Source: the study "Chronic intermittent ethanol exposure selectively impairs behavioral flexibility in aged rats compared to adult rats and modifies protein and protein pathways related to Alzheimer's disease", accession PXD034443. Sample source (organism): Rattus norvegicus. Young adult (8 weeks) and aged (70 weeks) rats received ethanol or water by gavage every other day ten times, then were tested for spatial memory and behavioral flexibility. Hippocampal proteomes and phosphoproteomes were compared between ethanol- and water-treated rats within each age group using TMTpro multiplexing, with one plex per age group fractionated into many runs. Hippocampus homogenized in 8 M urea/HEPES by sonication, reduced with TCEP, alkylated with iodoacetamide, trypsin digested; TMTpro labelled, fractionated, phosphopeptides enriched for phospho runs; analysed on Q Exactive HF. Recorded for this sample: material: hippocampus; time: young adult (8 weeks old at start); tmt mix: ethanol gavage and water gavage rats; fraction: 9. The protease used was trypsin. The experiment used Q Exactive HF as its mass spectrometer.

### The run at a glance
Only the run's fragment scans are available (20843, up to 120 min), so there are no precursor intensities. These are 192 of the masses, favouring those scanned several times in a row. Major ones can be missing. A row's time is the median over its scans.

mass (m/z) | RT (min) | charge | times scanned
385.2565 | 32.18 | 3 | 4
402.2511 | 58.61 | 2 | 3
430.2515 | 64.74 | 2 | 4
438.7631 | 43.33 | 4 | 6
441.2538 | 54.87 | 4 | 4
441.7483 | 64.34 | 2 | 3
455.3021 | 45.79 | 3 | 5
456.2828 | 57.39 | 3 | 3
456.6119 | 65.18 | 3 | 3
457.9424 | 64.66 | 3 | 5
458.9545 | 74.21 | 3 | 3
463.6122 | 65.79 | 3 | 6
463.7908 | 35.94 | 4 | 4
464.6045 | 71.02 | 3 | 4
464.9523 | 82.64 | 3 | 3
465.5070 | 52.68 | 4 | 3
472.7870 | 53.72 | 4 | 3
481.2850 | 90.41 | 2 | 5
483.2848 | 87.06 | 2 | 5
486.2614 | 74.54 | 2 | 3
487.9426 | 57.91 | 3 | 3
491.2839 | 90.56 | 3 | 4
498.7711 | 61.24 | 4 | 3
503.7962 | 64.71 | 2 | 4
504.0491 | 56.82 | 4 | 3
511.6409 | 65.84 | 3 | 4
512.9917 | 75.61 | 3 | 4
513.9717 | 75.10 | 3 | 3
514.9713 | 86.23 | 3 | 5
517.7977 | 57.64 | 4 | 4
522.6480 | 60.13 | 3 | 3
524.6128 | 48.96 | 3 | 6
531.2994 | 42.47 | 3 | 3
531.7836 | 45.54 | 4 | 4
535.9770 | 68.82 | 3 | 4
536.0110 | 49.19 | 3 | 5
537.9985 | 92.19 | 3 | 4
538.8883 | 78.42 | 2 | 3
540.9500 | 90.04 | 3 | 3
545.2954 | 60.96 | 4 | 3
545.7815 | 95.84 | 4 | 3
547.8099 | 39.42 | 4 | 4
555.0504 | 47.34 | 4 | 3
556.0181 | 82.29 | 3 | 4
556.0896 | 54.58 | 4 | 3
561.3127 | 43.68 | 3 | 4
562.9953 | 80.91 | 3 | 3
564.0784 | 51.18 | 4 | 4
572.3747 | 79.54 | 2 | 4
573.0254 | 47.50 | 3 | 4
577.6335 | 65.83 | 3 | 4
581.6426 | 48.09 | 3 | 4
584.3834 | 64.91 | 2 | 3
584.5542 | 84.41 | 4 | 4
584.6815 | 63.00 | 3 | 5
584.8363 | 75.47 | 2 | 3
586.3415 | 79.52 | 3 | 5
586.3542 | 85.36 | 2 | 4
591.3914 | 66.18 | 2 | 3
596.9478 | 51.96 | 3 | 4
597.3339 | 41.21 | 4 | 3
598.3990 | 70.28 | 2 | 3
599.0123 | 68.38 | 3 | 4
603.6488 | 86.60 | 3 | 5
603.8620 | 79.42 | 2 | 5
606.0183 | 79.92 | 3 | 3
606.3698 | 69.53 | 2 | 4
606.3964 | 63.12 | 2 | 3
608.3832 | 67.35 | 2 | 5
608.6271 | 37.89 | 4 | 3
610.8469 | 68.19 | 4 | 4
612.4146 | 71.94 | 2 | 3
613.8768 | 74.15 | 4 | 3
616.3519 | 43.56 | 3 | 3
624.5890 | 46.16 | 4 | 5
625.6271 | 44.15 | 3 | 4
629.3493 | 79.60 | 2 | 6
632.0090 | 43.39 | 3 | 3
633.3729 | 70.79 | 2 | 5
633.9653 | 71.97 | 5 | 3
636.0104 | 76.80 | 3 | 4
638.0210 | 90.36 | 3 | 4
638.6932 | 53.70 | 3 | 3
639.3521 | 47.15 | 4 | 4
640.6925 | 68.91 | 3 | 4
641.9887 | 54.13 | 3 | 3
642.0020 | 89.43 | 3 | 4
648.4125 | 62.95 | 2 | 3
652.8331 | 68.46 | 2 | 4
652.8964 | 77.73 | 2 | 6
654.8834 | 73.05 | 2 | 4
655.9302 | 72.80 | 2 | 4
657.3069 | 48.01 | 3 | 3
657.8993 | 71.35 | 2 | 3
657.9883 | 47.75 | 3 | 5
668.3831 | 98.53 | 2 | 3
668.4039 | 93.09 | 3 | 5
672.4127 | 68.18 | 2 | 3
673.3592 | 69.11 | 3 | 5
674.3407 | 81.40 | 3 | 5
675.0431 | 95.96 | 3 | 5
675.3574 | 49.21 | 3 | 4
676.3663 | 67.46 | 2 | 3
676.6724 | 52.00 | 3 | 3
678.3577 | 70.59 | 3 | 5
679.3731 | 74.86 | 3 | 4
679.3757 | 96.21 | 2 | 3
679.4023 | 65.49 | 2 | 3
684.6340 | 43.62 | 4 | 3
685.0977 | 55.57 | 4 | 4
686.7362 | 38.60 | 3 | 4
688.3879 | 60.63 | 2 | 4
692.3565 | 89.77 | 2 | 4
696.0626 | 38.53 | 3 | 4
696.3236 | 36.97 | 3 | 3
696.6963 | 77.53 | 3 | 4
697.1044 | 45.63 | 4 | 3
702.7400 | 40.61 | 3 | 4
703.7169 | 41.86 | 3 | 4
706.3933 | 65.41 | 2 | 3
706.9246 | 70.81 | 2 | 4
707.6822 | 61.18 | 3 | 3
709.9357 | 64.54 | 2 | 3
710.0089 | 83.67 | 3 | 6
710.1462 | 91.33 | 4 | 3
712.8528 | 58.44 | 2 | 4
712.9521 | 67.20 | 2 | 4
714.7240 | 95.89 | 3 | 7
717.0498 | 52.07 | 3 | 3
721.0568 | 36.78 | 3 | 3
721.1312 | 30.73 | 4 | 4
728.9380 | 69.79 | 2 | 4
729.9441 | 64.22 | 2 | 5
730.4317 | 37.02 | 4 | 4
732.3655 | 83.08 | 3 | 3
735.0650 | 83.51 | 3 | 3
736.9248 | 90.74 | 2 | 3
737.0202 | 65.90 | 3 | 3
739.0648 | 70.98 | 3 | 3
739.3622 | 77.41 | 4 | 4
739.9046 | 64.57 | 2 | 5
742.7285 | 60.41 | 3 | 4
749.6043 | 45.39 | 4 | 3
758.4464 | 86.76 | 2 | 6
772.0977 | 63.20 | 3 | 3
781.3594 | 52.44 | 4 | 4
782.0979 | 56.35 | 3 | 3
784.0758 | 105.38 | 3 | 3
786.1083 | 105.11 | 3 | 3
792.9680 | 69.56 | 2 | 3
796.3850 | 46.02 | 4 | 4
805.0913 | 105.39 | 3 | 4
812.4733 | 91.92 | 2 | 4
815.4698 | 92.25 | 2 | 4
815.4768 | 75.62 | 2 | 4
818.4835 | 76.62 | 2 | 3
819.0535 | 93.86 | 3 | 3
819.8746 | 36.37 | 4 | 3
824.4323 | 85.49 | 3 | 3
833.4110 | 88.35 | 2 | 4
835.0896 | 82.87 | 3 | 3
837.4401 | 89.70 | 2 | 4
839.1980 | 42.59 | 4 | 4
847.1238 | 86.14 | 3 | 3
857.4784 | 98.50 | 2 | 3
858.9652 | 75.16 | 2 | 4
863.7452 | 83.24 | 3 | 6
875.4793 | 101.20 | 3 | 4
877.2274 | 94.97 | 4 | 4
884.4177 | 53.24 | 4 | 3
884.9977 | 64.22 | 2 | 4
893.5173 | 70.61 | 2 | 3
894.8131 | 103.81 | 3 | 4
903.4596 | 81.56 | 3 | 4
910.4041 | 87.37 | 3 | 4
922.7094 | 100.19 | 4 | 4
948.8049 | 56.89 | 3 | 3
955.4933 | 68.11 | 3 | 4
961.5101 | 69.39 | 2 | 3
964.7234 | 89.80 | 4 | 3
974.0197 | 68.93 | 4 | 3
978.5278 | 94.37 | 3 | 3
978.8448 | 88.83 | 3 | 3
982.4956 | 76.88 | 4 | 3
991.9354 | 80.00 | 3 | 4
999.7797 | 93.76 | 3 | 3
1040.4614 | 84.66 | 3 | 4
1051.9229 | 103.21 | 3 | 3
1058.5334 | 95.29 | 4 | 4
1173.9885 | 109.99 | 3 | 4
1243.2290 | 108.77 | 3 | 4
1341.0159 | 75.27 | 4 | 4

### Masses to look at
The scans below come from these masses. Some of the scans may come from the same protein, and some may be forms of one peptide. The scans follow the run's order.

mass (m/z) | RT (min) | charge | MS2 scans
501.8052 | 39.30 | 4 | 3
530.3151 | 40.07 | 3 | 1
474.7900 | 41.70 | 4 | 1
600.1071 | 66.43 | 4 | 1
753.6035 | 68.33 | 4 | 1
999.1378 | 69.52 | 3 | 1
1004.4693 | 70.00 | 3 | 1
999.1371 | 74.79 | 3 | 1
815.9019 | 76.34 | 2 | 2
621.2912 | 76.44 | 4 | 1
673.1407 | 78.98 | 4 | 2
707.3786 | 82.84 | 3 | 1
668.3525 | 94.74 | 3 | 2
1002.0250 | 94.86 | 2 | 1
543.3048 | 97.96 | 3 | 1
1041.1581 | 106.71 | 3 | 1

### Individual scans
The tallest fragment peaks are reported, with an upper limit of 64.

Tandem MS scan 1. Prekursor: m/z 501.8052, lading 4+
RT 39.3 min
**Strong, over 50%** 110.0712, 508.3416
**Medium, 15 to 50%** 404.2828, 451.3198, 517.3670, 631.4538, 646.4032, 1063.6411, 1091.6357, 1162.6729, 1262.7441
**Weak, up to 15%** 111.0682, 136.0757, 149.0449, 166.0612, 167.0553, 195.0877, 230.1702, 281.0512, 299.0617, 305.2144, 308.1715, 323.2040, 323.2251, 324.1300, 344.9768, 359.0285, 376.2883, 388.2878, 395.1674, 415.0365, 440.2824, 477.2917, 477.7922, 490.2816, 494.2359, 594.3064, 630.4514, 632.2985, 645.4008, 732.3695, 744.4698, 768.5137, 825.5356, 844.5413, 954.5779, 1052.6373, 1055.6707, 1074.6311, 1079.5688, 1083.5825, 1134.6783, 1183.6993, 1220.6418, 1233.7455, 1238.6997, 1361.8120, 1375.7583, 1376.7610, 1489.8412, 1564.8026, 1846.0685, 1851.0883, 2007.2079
Peak identities:
m/z 451.32: y1
m/z 508.34: y2
m/z 645.40: y3
m/z 323.20: y3(2+)
m/z 744.47: y4
m/z 404.28: b1
m/z 517.37: b2
m/z 630.45: b3
m/z 477.29: b6(2+)
m/z 1162.67: y8-18
m/z 376.29: a1
m/z 195.09: int(HG)
m/z 308.17: int(LHG)
m/z 324.13: int(HGE)
m/z 395.17: int(GEHA)
m/z 110.07: immonium H
m/z 305.21: whole tag
Proposed sequence: [+304.2071]-VILHGEHAVVHGK[+304.2071]
Estimated probability: 99%

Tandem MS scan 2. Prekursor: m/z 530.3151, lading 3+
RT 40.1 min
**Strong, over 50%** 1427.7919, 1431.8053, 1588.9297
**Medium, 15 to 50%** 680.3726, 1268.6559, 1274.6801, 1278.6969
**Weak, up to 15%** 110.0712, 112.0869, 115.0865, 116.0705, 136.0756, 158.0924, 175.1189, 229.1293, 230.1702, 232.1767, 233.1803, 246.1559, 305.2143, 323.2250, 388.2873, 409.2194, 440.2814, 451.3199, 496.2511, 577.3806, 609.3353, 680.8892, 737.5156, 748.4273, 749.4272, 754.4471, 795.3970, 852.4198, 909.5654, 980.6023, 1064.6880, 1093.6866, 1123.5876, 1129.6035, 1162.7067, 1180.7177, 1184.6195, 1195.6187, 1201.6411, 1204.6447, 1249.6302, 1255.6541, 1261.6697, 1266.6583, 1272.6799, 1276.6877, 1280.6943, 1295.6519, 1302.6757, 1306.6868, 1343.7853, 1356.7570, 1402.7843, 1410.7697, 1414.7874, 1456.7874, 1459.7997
Peak identities:
m/z 175.12: y1
m/z 246.16: y2
m/z 409.22: y3
m/z 496.25: y4
m/z 609.34: y5
m/z 680.37: y6
m/z 795.40: y7
m/z 852.42: y8
m/z 737.52: b1
m/z 909.57: b3
m/z 980.60: b4
m/z 1093.69: b5
m/z 1180.72: b6
m/z 1343.79: b7
m/z 158.09: y1-17
m/z 229.13: y2-17
m/z 1162.71: b6-18
m/z 1588.93: precursor
m/z 112.09: immonium R-17
m/z 136.08: immonium Y
m/z 305.21: whole tag
Proposed sequence: [+304.2071]-K[+304.2071]GDAISYAR
Estimated probability: 99%

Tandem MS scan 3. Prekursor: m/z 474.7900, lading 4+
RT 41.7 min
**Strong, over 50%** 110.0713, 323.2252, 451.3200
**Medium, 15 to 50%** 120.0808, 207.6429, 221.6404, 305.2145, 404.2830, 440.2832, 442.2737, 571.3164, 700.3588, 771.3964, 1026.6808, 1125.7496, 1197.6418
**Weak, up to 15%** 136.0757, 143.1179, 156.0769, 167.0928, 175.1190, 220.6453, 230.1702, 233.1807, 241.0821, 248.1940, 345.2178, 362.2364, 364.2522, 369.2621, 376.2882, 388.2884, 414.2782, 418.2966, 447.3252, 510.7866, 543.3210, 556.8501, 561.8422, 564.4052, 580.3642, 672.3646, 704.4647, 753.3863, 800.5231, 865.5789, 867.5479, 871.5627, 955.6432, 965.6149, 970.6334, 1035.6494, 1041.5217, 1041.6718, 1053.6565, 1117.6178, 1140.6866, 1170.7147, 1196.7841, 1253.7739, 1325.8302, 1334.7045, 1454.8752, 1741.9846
Peak identities:
m/z 451.32: y1
m/z 580.36: y2
m/z 1125.75: y4
m/z 1196.78: y5
m/z 1325.83: y6
m/z 1454.88: y7
m/z 442.27: b1
m/z 221.64: b1(2+)
m/z 571.32: b2
m/z 700.36: b3
m/z 771.40: b4
m/z 753.39: b4-18
m/z 414.28: a1
m/z 543.32: a2
m/z 672.36: a3
m/z 110.07: immonium H
m/z 305.21: whole tag
Proposed sequence: [+304.2071]-HEEALK[+304.2071]EK[+304.2071]
Estimated probability: 99%

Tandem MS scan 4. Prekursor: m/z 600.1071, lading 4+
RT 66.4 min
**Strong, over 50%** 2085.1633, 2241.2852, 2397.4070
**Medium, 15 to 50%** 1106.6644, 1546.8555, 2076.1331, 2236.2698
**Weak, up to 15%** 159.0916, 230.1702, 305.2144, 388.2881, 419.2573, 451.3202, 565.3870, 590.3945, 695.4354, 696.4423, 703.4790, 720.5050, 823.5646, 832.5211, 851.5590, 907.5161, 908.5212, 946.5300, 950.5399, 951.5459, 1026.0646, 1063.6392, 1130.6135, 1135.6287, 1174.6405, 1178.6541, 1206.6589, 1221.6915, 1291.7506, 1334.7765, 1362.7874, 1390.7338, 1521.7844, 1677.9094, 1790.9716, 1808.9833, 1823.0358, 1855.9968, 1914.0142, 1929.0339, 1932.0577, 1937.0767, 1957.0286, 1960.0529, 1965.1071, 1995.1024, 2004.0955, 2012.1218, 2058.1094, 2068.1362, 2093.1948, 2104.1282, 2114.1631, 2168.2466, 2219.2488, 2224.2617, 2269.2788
Peak identities:
m/z 451.32: y1
m/z 720.51: y3
m/z 1106.66: y6
m/z 1221.69: y7
m/z 1334.78: y8
m/z 1546.86: y10
m/z 419.26: b1
m/z 851.56: b2
m/z 1063.64: b4
m/z 1291.75: b6
m/z 1362.79: b7
m/z 1677.91: b9
m/z 590.39: y2-17
m/z 703.48: y3-17
m/z 832.52: y4-17
m/z 823.56: a2
m/z 2397.41: precursor
m/z 159.09: immonium W
m/z 305.21: whole tag
Proposed sequence: [+304.2071]-NK[+304.2071]PDIDAWELRK[+304.2071]
Estimated probability: 99%

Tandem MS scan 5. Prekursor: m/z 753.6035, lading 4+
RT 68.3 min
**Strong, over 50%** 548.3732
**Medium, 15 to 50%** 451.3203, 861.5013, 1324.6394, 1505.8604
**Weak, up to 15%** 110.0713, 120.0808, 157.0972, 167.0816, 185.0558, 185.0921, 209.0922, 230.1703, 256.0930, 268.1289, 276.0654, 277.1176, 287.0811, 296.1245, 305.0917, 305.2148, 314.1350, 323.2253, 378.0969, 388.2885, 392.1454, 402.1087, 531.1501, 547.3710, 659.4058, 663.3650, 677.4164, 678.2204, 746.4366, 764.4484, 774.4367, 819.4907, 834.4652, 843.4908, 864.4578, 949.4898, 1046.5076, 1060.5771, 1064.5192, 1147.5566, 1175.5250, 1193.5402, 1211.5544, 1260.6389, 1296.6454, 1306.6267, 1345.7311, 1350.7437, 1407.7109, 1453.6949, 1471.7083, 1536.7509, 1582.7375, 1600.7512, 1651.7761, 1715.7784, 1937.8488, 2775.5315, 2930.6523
Peak identities:
m/z 451.32: y1
m/z 548.37: y2
m/z 677.42: y3
m/z 764.45: y4
m/z 861.50: y5
m/z 834.47: b5
m/z 949.49: b6
m/z 1064.52: b7
m/z 1211.55: b8
m/z 1324.64: b9
m/z 1471.71: b10
m/z 1600.75: b11
m/z 1715.78: b12
m/z 659.41: y3-18
m/z 746.44: y4-18
m/z 843.49: y5-18
m/z 185.06: b2-18
m/z 256.09: b3-18
m/z 1046.51: b7-18
m/z 1147.56: b8-64
m/z 1193.54: b8-18
m/z 1260.64: b9-64
m/z 1306.63: b9-18
m/z 1407.71: b10-64
m/z 1453.69: b10-18
m/z 1536.75: b11-64
m/z 1582.74: b11-18
m/z 1651.78: b12-64
m/z 1296.65: a9
m/z 157.10: int(PS-28)
m/z 167.08: int(PS-18)
m/z 185.09: int(PS)
m/z 276.07: int(DC[+57.0215])
m/z 277.12: int(FE)
m/z 287.08: int(C[+57.0215]GS-18)
m/z 296.12: int(PSE-18)
m/z 305.09: int(C[+57.0215]GS)
m/z 314.14: int(PSE)
m/z 378.10: int(DDM[+15.9949])
m/z 392.15: int(FED)
m/z 663.37: int(K[+304.2071]DD)
m/z 120.08: immonium F
m/z 305.21: whole tag
Proposed sequence: DSAQK[+304.2071]DDM[+15.9949]IFEDC[+57.0215]GSMPSEPK[+304.2071]
Estimated probability: 99%

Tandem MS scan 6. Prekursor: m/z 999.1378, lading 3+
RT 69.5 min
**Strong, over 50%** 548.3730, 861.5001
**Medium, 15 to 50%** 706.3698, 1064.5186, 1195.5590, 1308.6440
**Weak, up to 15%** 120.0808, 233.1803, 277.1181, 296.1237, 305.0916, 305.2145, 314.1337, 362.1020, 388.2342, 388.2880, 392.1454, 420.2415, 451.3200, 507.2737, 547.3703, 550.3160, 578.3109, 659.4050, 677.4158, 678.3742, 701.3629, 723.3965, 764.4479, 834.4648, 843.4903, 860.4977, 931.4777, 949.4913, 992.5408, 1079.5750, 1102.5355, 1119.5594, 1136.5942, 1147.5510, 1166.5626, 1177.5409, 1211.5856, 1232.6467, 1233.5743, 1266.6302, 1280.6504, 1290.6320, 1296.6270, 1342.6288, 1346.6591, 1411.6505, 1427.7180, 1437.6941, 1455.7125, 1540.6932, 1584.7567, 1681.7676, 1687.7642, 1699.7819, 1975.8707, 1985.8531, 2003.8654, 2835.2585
Against scan 5, the neutral mass is about 15.99 Da lighter. Shared peaks include scan 5's b5, b6, b7, y1, y2, y3, y4 and y5. Moved by the same mass: that scan's b8 to 1195.56, b9 to 1308.64, b10 to 1455.71, b11 to 1584.76, b12 to 1699.78.
Peak identities:
m/z 451.32: y1
m/z 548.37: y2
m/z 677.42: y3
m/z 764.45: y4
m/z 861.50: y5
m/z 992.54: y6
m/z 1079.58: y7
m/z 1136.59: y8
m/z 1296.63: y9
m/z 1411.65: y10
m/z 1540.69: y11
m/z 1687.76: y12
m/z 834.46: b5
m/z 949.49: b6
m/z 1064.52: b7
m/z 1195.56: b8
m/z 1308.64: b9
m/z 1455.71: b10
m/z 1584.76: b11
m/z 1699.78: b12
m/z 2003.87: b15
m/z 659.41: y3-18
m/z 843.49: y5-18
m/z 1119.56: y8-17
m/z 931.48: b6-18
m/z 1177.54: b8-18
m/z 1290.63: b9-18
m/z 1437.69: b10-18
m/z 1681.77: b12-18
m/z 1985.85: b15-18
m/z 1280.65: a9
m/z 1427.72: a10
m/z 1975.87: a15
m/z 277.12: int(FE)
m/z 296.12: int(PSE-18)
m/z 305.09: int(C[+57.0215]GS)
m/z 314.13: int(PSE)
m/z 362.10: int(DDM)
m/z 392.15: int(FED)
m/z 120.08: immonium F
m/z 305.21: whole tag
Proposed sequence: DSAQK[+304.2071]DDMIFEDC[+57.0215]GSMPSEPK[+304.2071]
Estimated probability: 99%

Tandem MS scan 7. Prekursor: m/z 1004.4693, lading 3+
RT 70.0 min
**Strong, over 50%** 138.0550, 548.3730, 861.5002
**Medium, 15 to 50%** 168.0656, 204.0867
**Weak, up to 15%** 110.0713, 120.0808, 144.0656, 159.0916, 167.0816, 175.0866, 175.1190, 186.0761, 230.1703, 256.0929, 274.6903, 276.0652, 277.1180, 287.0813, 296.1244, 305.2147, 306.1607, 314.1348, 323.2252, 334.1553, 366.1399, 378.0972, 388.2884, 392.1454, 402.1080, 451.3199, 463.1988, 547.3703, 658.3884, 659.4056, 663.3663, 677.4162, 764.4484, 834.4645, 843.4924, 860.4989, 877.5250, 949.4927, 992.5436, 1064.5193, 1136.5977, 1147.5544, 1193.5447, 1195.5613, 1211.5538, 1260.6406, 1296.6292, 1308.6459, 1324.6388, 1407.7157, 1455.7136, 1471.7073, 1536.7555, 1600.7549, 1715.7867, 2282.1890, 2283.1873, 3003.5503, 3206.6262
Same neutral mass as scan 5, at another charge, but 2 min later. Shared peaks include scan 5's b10, b11, b12, y1, y2, y3, y4 and y5.
Peak identities:
m/z 451.32: y1
m/z 548.37: y2
m/z 274.69: y2(2+)
m/z 677.42: y3
m/z 764.45: y4
m/z 861.50: y5
m/z 992.54: y6
m/z 1136.60: y8
m/z 1296.63: y9
m/z 834.46: b5
m/z 949.49: b6
m/z 1064.52: b7
m/z 1211.55: b8
m/z 1324.64: b9
m/z 1471.71: b10
m/z 1600.75: b11
m/z 1715.79: b12
m/z 659.41: y3-18
m/z 843.49: y5-18
m/z 256.09: b3-18
m/z 1147.55: b8-64
m/z 1193.54: b8-18
m/z 1260.64: b9-64
m/z 1407.72: b10-64
m/z 1536.76: b11-64
m/z 276.07: int(DC[+57.0215])
m/z 277.12: int(FE)
m/z 296.12: int(PSE-18)
m/z 314.13: int(PSE)
m/z 378.10: int(DDM[+15.9949])
m/z 392.15: int(FED)
m/z 663.37: int(K[+304.2071]DD)
m/z 120.08: immonium F
m/z 305.21: whole tag
Proposed sequence: DSAQK[+304.2071]DDM[+15.9949]IFEDC[+57.0215]GSMPSEPK[+304.2071]
Estimated probability: 99%

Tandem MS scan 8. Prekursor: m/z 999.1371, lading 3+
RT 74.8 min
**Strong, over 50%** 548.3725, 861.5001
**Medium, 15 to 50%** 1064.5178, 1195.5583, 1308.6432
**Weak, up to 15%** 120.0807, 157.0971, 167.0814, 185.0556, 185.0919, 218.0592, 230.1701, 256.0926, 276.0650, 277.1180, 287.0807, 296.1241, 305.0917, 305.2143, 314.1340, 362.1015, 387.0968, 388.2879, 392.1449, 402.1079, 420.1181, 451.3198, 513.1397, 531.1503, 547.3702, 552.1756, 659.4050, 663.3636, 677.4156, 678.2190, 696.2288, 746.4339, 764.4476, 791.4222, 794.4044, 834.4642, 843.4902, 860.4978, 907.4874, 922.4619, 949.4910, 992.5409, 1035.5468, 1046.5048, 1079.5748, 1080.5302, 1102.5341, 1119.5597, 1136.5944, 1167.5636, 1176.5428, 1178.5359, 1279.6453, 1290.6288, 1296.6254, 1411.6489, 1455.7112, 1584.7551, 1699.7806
Same precursor as scan 6, but 5 min later. Recurring here: that scan's y3, y4, y5, y6, y7, y8, y9 and y10.
Peak identities:
m/z 451.32: y1
m/z 548.37: y2
m/z 677.42: y3
m/z 764.45: y4
m/z 861.50: y5
m/z 992.54: y6
m/z 1079.57: y7
m/z 1136.59: y8
m/z 1296.63: y9
m/z 1411.65: y10
m/z 834.46: b5
m/z 949.49: b6
m/z 1064.52: b7
m/z 1195.56: b8
m/z 1308.64: b9
m/z 1455.71: b10
m/z 1584.76: b11
m/z 1699.78: b12
m/z 659.41: y3-18
m/z 746.43: y4-18
m/z 843.49: y5-18
m/z 1119.56: y8-17
m/z 185.06: b2-18
m/z 256.09: b3-18
m/z 1046.50: b7-18
m/z 1178.54: b8-17
m/z 1290.63: b9-18
m/z 1167.56: a8
m/z 157.10: int(PS-28)
m/z 167.08: int(PS-18)
m/z 185.09: int(PS)
m/z 218.06: int(C[+57.0215]G)
m/z 276.07: int(DC[+57.0215])
m/z 277.12: int(FE)
m/z 287.08: int(C[+57.0215]GS-18)
m/z 296.12: int(PSE-18)
m/z 305.09: int(C[+57.0215]GS)
m/z 314.13: int(PSE)
m/z 362.10: int(DDM)
m/z 392.14: int(FED)
m/z 420.12: int(DC[+57.0215]GS)
m/z 552.18: int(FEDC[+57.0215])
m/z 663.36: int(K[+304.2071]DD)
m/z 791.42: int(QK[+304.2071]DD)
m/z 794.40: int(K[+304.2071]DDM)
m/z 120.08: immonium F
m/z 305.21: whole tag
Proposed sequence: DSAQK[+304.2071]DDMIFEDC[+57.0215]GSMPSEPK[+304.2071]
Estimated probability: 99%

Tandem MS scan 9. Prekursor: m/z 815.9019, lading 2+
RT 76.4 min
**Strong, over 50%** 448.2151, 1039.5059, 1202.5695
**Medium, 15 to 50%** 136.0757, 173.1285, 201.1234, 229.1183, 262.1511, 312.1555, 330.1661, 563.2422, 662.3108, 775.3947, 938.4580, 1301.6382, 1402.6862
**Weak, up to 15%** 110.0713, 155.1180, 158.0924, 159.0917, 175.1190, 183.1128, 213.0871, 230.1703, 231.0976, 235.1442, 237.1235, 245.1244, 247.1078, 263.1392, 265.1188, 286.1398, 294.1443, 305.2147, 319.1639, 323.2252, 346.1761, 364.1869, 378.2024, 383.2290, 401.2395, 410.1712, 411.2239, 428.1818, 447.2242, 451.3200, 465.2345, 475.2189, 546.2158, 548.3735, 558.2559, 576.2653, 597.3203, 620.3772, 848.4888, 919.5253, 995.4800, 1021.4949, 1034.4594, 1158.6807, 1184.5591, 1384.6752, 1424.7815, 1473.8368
Peak identities:
m/z 175.12: y1
m/z 262.15: y2
m/z 448.22: y4
m/z 563.24: y5
m/z 662.31: y6
m/z 775.39: y7
m/z 938.46: y8
m/z 1039.51: y9
m/z 1202.57: y10
m/z 1301.64: y11
m/z 1402.69: y12
m/z 229.12: b2
m/z 330.17: b3
m/z 158.09: y1-17
m/z 245.12: y2-17
m/z 546.22: y5-17
m/z 1021.49: y9-18
m/z 1184.56: y10-18
m/z 1384.68: y12-18
m/z 312.16: b3-18
m/z 411.22: b4-18
m/z 201.12: a2
m/z 213.09: int(ET-18)
m/z 231.10: int(ET)
m/z 235.14: int(VY-28)
m/z 237.12: int(YT-28)
m/z 247.11: int(YT-18)
m/z 263.14: int(VY)
m/z 265.12: int(YT)
m/z 346.18: int(TVY-18)
m/z 364.19: int(TVY)
m/z 378.20: int(TYL)
m/z 410.17: int(YTY-18)
m/z 428.18: int(YTY)
m/z 465.23: int(TVYT)
m/z 136.08: immonium Y
Proposed sequence: VETVYTYLVDGESR
Estimated probability: 99%

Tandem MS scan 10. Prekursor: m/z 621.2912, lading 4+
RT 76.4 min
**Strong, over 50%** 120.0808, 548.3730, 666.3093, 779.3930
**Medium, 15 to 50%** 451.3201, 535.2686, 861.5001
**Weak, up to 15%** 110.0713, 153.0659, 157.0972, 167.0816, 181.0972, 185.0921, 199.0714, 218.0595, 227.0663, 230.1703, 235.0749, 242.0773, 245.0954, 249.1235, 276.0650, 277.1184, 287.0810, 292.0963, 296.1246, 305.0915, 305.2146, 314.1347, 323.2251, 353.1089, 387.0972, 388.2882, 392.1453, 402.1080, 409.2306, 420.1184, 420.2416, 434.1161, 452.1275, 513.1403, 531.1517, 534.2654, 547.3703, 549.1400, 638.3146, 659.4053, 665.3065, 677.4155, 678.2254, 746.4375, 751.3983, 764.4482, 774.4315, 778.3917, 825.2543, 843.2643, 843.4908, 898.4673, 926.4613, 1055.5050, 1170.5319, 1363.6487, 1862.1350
Against scan 5, this peptide measures about 529.25 Da lighter. Shared peaks include scan 5's y1, y2, y3, y4 and y5. Shifted by that mass: that scan's b6 to 420.24 (b1 here), b7 to 535.27 (b2 here).
Peak identities:
m/z 451.32: y1
m/z 548.37: y2
m/z 677.42: y3
m/z 764.45: y4
m/z 861.50: y5
m/z 420.24: b1
m/z 535.27: b2
m/z 666.31: b3
m/z 779.39: b4
m/z 926.46: b5
m/z 1055.51: b6
m/z 1170.53: b7
m/z 659.41: y3-18
m/z 746.44: y4-18
m/z 843.49: y5-18
m/z 1363.65: y10-64
m/z 638.31: a3
m/z 751.40: a4
m/z 898.47: a5
m/z 157.10: int(PS-28)
m/z 167.08: int(PS-18)
m/z 185.09: int(PS)
m/z 218.06: int(C[+57.0215]G)
m/z 235.07: int(SM[+15.9949])
m/z 245.10: int(M[+15.9949]P)
m/z 249.12: int(FE-28)
m/z 276.07: int(DC[+57.0215])
m/z 277.12: int(FE)
m/z 287.08: int(C[+57.0215]GS-18)
m/z 292.10: int(GSM[+15.9949])
m/z 296.12: int(PSE-18)
m/z 305.09: int(C[+57.0215]GS)
m/z 314.13: int(PSE)
m/z 392.15: int(FED)
m/z 420.12: int(DC[+57.0215]GS)
m/z 452.13: int(C[+57.0215]GSM[+15.9949])
m/z 120.08: immonium F
m/z 305.21: whole tag
Proposed sequence: [+304.2071]-DDMIFEDC[+57.0215]GSM[+15.9949]PSEPK[+304.2071]
Estimated probability: 99%

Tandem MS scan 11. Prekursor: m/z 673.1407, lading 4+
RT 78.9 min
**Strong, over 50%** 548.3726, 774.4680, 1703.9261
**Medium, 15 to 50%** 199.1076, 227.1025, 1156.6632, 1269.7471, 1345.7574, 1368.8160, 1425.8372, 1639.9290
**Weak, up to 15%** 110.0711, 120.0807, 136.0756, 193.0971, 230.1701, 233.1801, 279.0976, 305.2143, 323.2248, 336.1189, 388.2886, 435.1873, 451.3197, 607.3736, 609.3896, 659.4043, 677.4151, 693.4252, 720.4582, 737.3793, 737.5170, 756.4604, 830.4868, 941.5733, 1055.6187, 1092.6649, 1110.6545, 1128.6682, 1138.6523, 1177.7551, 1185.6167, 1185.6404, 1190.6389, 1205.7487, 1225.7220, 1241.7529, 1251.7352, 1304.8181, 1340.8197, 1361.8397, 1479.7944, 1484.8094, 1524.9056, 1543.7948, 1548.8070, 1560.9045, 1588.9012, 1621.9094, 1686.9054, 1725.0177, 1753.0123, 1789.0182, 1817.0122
Peak identities:
m/z 451.32: y1
m/z 548.37: y2
m/z 677.42: y3
m/z 774.47: y4
m/z 737.52: b1
m/z 941.57: b3
m/z 1055.62: b4
m/z 1156.66: b5
m/z 1269.75: b6
m/z 1368.82: b7
m/z 1425.84: b8
m/z 1588.90: b9
m/z 1703.93: b10
m/z 1817.01: b11
m/z 659.40: y3-18
m/z 756.46: y4-18
m/z 1092.66: b5-64
m/z 1138.65: b5-18
m/z 1205.75: b6-64
m/z 1251.74: b6-18
m/z 1304.82: b7-64
m/z 1361.84: b8-64
m/z 1524.91: b9-64
m/z 1639.93: b10-64
m/z 1686.91: b10-17
m/z 1753.01: b11-64
m/z 1128.67: a5
m/z 1241.75: a6
m/z 1340.82: a7
m/z 1560.90: a9
m/z 1789.02: a11
m/z 199.11: int(PE-28)
m/z 227.10: int(PE)
m/z 279.10: int(YD)
m/z 336.12: int(GYD)
m/z 435.19: int(VGYD)
m/z 136.08: immonium Y
m/z 305.21: whole tag
Proposed sequence: [+304.2071]-K[+304.2071]GM[+15.9949]NTLVGYDLVPEPK[+304.2071]
Estimated probability: 99%

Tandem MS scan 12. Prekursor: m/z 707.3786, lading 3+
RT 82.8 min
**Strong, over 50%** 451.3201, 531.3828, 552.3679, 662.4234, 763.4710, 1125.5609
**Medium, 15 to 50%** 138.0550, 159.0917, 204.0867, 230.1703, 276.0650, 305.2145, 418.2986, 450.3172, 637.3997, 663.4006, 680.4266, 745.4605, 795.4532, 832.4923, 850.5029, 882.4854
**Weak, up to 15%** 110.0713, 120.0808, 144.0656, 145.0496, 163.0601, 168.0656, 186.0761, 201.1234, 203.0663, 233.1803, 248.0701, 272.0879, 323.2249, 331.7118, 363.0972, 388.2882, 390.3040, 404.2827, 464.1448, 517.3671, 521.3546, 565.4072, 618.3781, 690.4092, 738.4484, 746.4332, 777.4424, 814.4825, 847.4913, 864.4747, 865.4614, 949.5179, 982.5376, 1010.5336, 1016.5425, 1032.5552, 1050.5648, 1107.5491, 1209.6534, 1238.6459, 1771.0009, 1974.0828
Peak identities:
m/z 451.32: y1
m/z 552.37: y2
m/z 680.43: y3
m/z 795.45: y4
m/z 882.49: y5
m/z 418.30: b1
m/z 531.38: b2
m/z 662.42: b3
m/z 763.47: b4
m/z 850.50: b5
m/z 1010.53: b6
m/z 1125.56: b7
m/z 1238.65: b8
m/z 663.40: y3-17
m/z 331.71: y3-18(2+)
m/z 777.44: y4-18
m/z 864.47: y5-18
m/z 865.46: y5-17
m/z 745.46: b4-18
m/z 832.49: b5-18
m/z 1107.55: b7-18
m/z 390.30: a1
m/z 982.54: a6
m/z 201.12: int(LS)
m/z 203.07: int(SD)
m/z 248.07: int(SC[+57.0215])
m/z 276.07: int(C[+57.0215]D)
m/z 363.10: int(SC[+57.0215]D)
m/z 464.14: int(TSC[+57.0215]D)
m/z 305.21: whole tag
Proposed sequence: [+304.2071]-LLMTSC[+57.0215]DLSDQTK[+304.2071]
Estimated probability: 99%

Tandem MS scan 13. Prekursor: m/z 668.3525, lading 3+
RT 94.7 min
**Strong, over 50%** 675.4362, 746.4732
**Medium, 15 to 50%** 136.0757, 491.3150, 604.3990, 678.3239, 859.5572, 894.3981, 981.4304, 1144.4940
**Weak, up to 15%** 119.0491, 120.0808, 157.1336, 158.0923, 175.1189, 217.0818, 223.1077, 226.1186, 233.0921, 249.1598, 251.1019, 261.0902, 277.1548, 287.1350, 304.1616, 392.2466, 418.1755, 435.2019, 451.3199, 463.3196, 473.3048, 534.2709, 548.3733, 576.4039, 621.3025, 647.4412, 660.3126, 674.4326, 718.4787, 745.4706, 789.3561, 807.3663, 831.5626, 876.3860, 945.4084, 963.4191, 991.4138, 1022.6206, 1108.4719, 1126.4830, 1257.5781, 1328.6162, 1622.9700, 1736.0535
Peak identities:
m/z 175.12: y1
m/z 304.16: y2
m/z 435.20: y3
m/z 534.27: y4
m/z 621.30: y5
m/z 678.32: y6
m/z 807.37: y7
m/z 894.40: y8
m/z 981.43: y9
m/z 1144.49: y10
m/z 1257.58: y11
m/z 1328.62: y12
m/z 392.25: b1
m/z 491.32: b2
m/z 604.40: b3
m/z 675.44: b4
m/z 746.47: b5
m/z 859.56: b6
m/z 1022.62: b7
m/z 158.09: y1-17
m/z 287.14: y2-17
m/z 418.18: y3-17
m/z 660.31: y6-18
m/z 789.36: y7-18
m/z 876.39: y8-18
m/z 963.42: y9-18
m/z 1126.48: y10-18
m/z 473.30: b2-18
m/z 463.32: a2
m/z 576.40: a3
m/z 647.44: a4
m/z 718.48: a5
m/z 831.56: a6
m/z 217.08: int(SE)
m/z 223.11: int(YS-28)
m/z 233.09: int(YS-18)
m/z 249.16: int(LY-28)
m/z 251.10: int(YS)
m/z 261.09: int(ME)
m/z 277.15: int(LY)
m/z 136.08: immonium Y
Proposed sequence: [+304.2071]-SVLAALYSSEGSVMER
Estimated probability: 99%

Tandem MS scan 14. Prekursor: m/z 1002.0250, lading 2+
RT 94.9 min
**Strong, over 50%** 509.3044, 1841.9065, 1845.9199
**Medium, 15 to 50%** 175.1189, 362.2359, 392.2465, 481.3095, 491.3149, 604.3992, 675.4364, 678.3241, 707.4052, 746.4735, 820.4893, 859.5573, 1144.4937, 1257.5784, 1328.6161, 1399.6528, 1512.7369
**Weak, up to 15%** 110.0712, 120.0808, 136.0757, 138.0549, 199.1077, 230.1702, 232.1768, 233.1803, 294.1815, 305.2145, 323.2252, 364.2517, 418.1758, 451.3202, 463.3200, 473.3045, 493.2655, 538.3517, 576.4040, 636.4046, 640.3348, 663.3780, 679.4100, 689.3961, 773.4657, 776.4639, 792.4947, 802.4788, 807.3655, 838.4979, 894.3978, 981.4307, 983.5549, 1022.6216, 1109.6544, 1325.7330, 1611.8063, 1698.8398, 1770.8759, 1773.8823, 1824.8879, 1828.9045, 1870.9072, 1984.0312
The same neutral mass as scan 13, in a different charge state and at about the same time. Shared peaks include scan 13's y1, y6, y7, y8, y9, y10, y11 and y12.
Peak identities:
m/z 175.12: y1
m/z 678.32: y6
m/z 807.37: y7
m/z 894.40: y8
m/z 981.43: y9
m/z 1144.49: y10
m/z 1257.58: y11
m/z 1328.62: y12
m/z 1399.65: y13
m/z 1512.74: y14
m/z 1611.81: y15
m/z 392.25: b1
m/z 491.31: b2
m/z 604.40: b3
m/z 675.44: b4
m/z 746.47: b5
m/z 859.56: b6
m/z 1022.62: b7
m/z 1109.65: b8
m/z 1325.73: b10
m/z 418.18: y3-17
m/z 473.30: b2-18
m/z 364.25: a1
m/z 463.32: a2
m/z 576.40: a3
m/z 136.08: immonium Y
m/z 305.21: whole tag
Proposed sequence: [+304.2071]-SVLAALYSSEGSVMER
Estimated probability: 99%

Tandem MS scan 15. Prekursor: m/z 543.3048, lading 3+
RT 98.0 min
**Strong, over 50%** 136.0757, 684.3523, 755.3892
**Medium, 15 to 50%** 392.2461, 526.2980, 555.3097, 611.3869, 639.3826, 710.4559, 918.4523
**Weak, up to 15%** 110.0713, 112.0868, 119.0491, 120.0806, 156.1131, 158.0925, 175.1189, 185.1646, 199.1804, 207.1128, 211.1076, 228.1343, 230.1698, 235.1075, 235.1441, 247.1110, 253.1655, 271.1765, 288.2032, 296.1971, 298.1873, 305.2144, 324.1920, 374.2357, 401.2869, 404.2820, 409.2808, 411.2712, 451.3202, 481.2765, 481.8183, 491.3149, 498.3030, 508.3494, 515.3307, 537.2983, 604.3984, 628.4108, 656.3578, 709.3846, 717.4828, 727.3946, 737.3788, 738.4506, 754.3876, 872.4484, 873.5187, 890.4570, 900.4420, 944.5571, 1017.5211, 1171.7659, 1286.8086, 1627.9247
Peak identities:
m/z 175.12: y1
m/z 288.20: y2
m/z 401.29: y3
m/z 498.30: y4
m/z 611.39: y5
m/z 710.46: y6
m/z 873.52: y7
m/z 944.56: y8
m/z 537.30: y9(2+)
m/z 392.25: b1
m/z 555.31: b2
m/z 684.35: b3
m/z 755.39: b4
m/z 918.45: b5
m/z 1017.52: b6
m/z 158.09: y1-17
m/z 271.18: y2-17
m/z 481.28: y4-17
m/z 737.38: b4-18
m/z 900.44: b5-18
m/z 656.36: a3
m/z 727.39: a4
m/z 890.46: a5
m/z 207.11: int(AY-28)
m/z 211.11: int(LN[-17.0265])
m/z 235.11: int(AY)
m/z 324.19: int(LN[-17.0265]I)
m/z 112.09: immonium R-17
m/z 136.08: immonium Y
m/z 305.21: whole tag
Proposed sequence: [+304.2071]-SYEAYVLN[-17.0265]IIR
Estimated probability: 75%

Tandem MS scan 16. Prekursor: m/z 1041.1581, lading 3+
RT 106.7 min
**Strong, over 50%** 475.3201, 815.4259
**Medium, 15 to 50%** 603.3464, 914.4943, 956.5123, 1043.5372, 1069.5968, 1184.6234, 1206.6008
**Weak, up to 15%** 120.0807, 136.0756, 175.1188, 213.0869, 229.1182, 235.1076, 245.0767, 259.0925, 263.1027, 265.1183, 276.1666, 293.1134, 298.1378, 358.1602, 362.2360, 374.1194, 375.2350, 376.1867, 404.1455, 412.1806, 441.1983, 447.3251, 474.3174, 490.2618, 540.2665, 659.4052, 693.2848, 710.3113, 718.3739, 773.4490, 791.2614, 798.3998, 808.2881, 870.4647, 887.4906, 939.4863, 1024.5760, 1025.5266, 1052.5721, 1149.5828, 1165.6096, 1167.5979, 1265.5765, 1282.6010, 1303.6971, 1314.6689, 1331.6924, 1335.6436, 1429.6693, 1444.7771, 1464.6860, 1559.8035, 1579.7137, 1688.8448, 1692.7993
Peak identities:
m/z 175.12: y1
m/z 276.17: y2
m/z 375.24: y3
m/z 490.26: y4
m/z 603.35: y5
m/z 718.37: y6
m/z 815.43: y7
m/z 914.49: y8
m/z 1043.54: y9
m/z 1206.60: y10
m/z 1335.64: y11
m/z 1464.69: y12
m/z 1579.71: y13
m/z 1692.80: y14
m/z 362.24: b1
m/z 475.32: b2
m/z 659.41: b4
m/z 773.45: b5
m/z 887.49: b6
m/z 1282.60: b9
m/z 1429.67: b10
m/z 798.40: y7-17
m/z 1025.53: y9-18
m/z 870.46: b6-17
m/z 956.51: b7-98
m/z 1069.60: b8-98
m/z 1184.62: b9-98
m/z 1265.58: b9-17
m/z 1331.69: b10-98
m/z 1444.78: b11-98
m/z 1559.80: b12-98
m/z 1688.84: b13-98
m/z 447.33: a2
m/z 213.09: int(PD)
m/z 229.12: int(LD)
m/z 235.11: int(DF-28)
m/z 245.08: int(DE)
m/z 259.09: int(EE)
m/z 263.10: int(DF)
m/z 265.12: int(EY-28)
m/z 293.11: int(EY)
m/z 358.16: int(LDE)
m/z 374.12: int(DEE)
m/z 376.19: int(LDF)
m/z 441.20: int(EVPD)
m/z 540.27: int(PDLDV)
m/z 120.08: immonium F
m/z 136.08: immonium Y
Proposed sequence: [+304.2071]-GLPSNNS[+79.9663]LDFLDEEYEVPDLDVTR
Estimated probability: 99%

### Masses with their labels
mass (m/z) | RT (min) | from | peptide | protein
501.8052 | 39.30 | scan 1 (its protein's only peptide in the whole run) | [+304.2071]-VILHGEHAVVHGK[+304.2071] | Mvk (rests on one peptide)
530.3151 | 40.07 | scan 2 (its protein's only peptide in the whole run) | [+304.2071]-K[+304.2071]GDAISYAR | Cacfd1 (rests on one peptide)
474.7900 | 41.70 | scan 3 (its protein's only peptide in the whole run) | [+304.2071]-HEEALK[+304.2071]EK[+304.2071] | Rsph10b (rests on one peptide)
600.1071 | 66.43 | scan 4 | [+304.2071]-NK[+304.2071]PDIDAWELRK[+304.2071] | Cox5a
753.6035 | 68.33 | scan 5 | DSAQK[+304.2071]DDM[+15.9949]IFEDC[+57.0215]GSMPSEPK[+304.2071] | Atp1b1
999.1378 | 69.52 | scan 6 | DSAQK[+304.2071]DDMIFEDC[+57.0215]GSMPSEPK[+304.2071] | Atp1b1
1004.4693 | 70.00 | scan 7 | DSAQK[+304.2071]DDM[+15.9949]IFEDC[+57.0215]GSMPSEPK[+304.2071] | Atp1b1
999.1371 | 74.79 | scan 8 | DSAQK[+304.2071]DDMIFEDC[+57.0215]GSMPSEPK[+304.2071] | Atp1b1
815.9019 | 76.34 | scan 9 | VETVYTYLVDGESR | Pde2a
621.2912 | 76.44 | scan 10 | [+304.2071]-DDMIFEDC[+57.0215]GSM[+15.9949]PSEPK[+304.2071] | Atp1b1
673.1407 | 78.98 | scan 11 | [+304.2071]-K[+304.2071]GM[+15.9949]NTLVGYDLVPEPK[+304.2071] | Cox5a
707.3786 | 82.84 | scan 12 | [+304.2071]-LLMTSC[+57.0215]DLSDQTK[+304.2071] | Pde2a
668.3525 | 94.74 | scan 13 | [+304.2071]-SVLAALYSSEGSVMER | Pde2a
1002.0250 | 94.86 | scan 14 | [+304.2071]-SVLAALYSSEGSVMER | Pde2a
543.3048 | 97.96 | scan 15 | [+304.2071]-SYEAYVLN[-17.0265]IIR (uncertain) | Atp1b1, if the peptide is right
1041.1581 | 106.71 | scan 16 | [+304.2071]-GLPSNNS[+79.9663]LDFLDEEYEVPDLDVTR | Pde2a

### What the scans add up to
- Scans 4 and 11: 2 peptides of Cytochrome c oxidase subunit 5A, mitochondrial (Cox5a, P11240). These scans cover residues 57-83 of its 146 residues.
- Scans 5, 6, 7, 8 and 10: 2 peptides of Sodium/potassium-transporting ATPase subunit beta-1 (Atp1b1, P07340). These scans cover residues 114-134 of its 304 residues. Scan 15 may belong here too.
- Scans 9, 12, 13, 14 and 16: 4 peptides of cGMP-dependent 3',5'-cyclic phosphodiesterase (Pde2a, Q01062). These scans cover residues 69-82, 701-716, 790-802 and 894-917 of its 928 residues.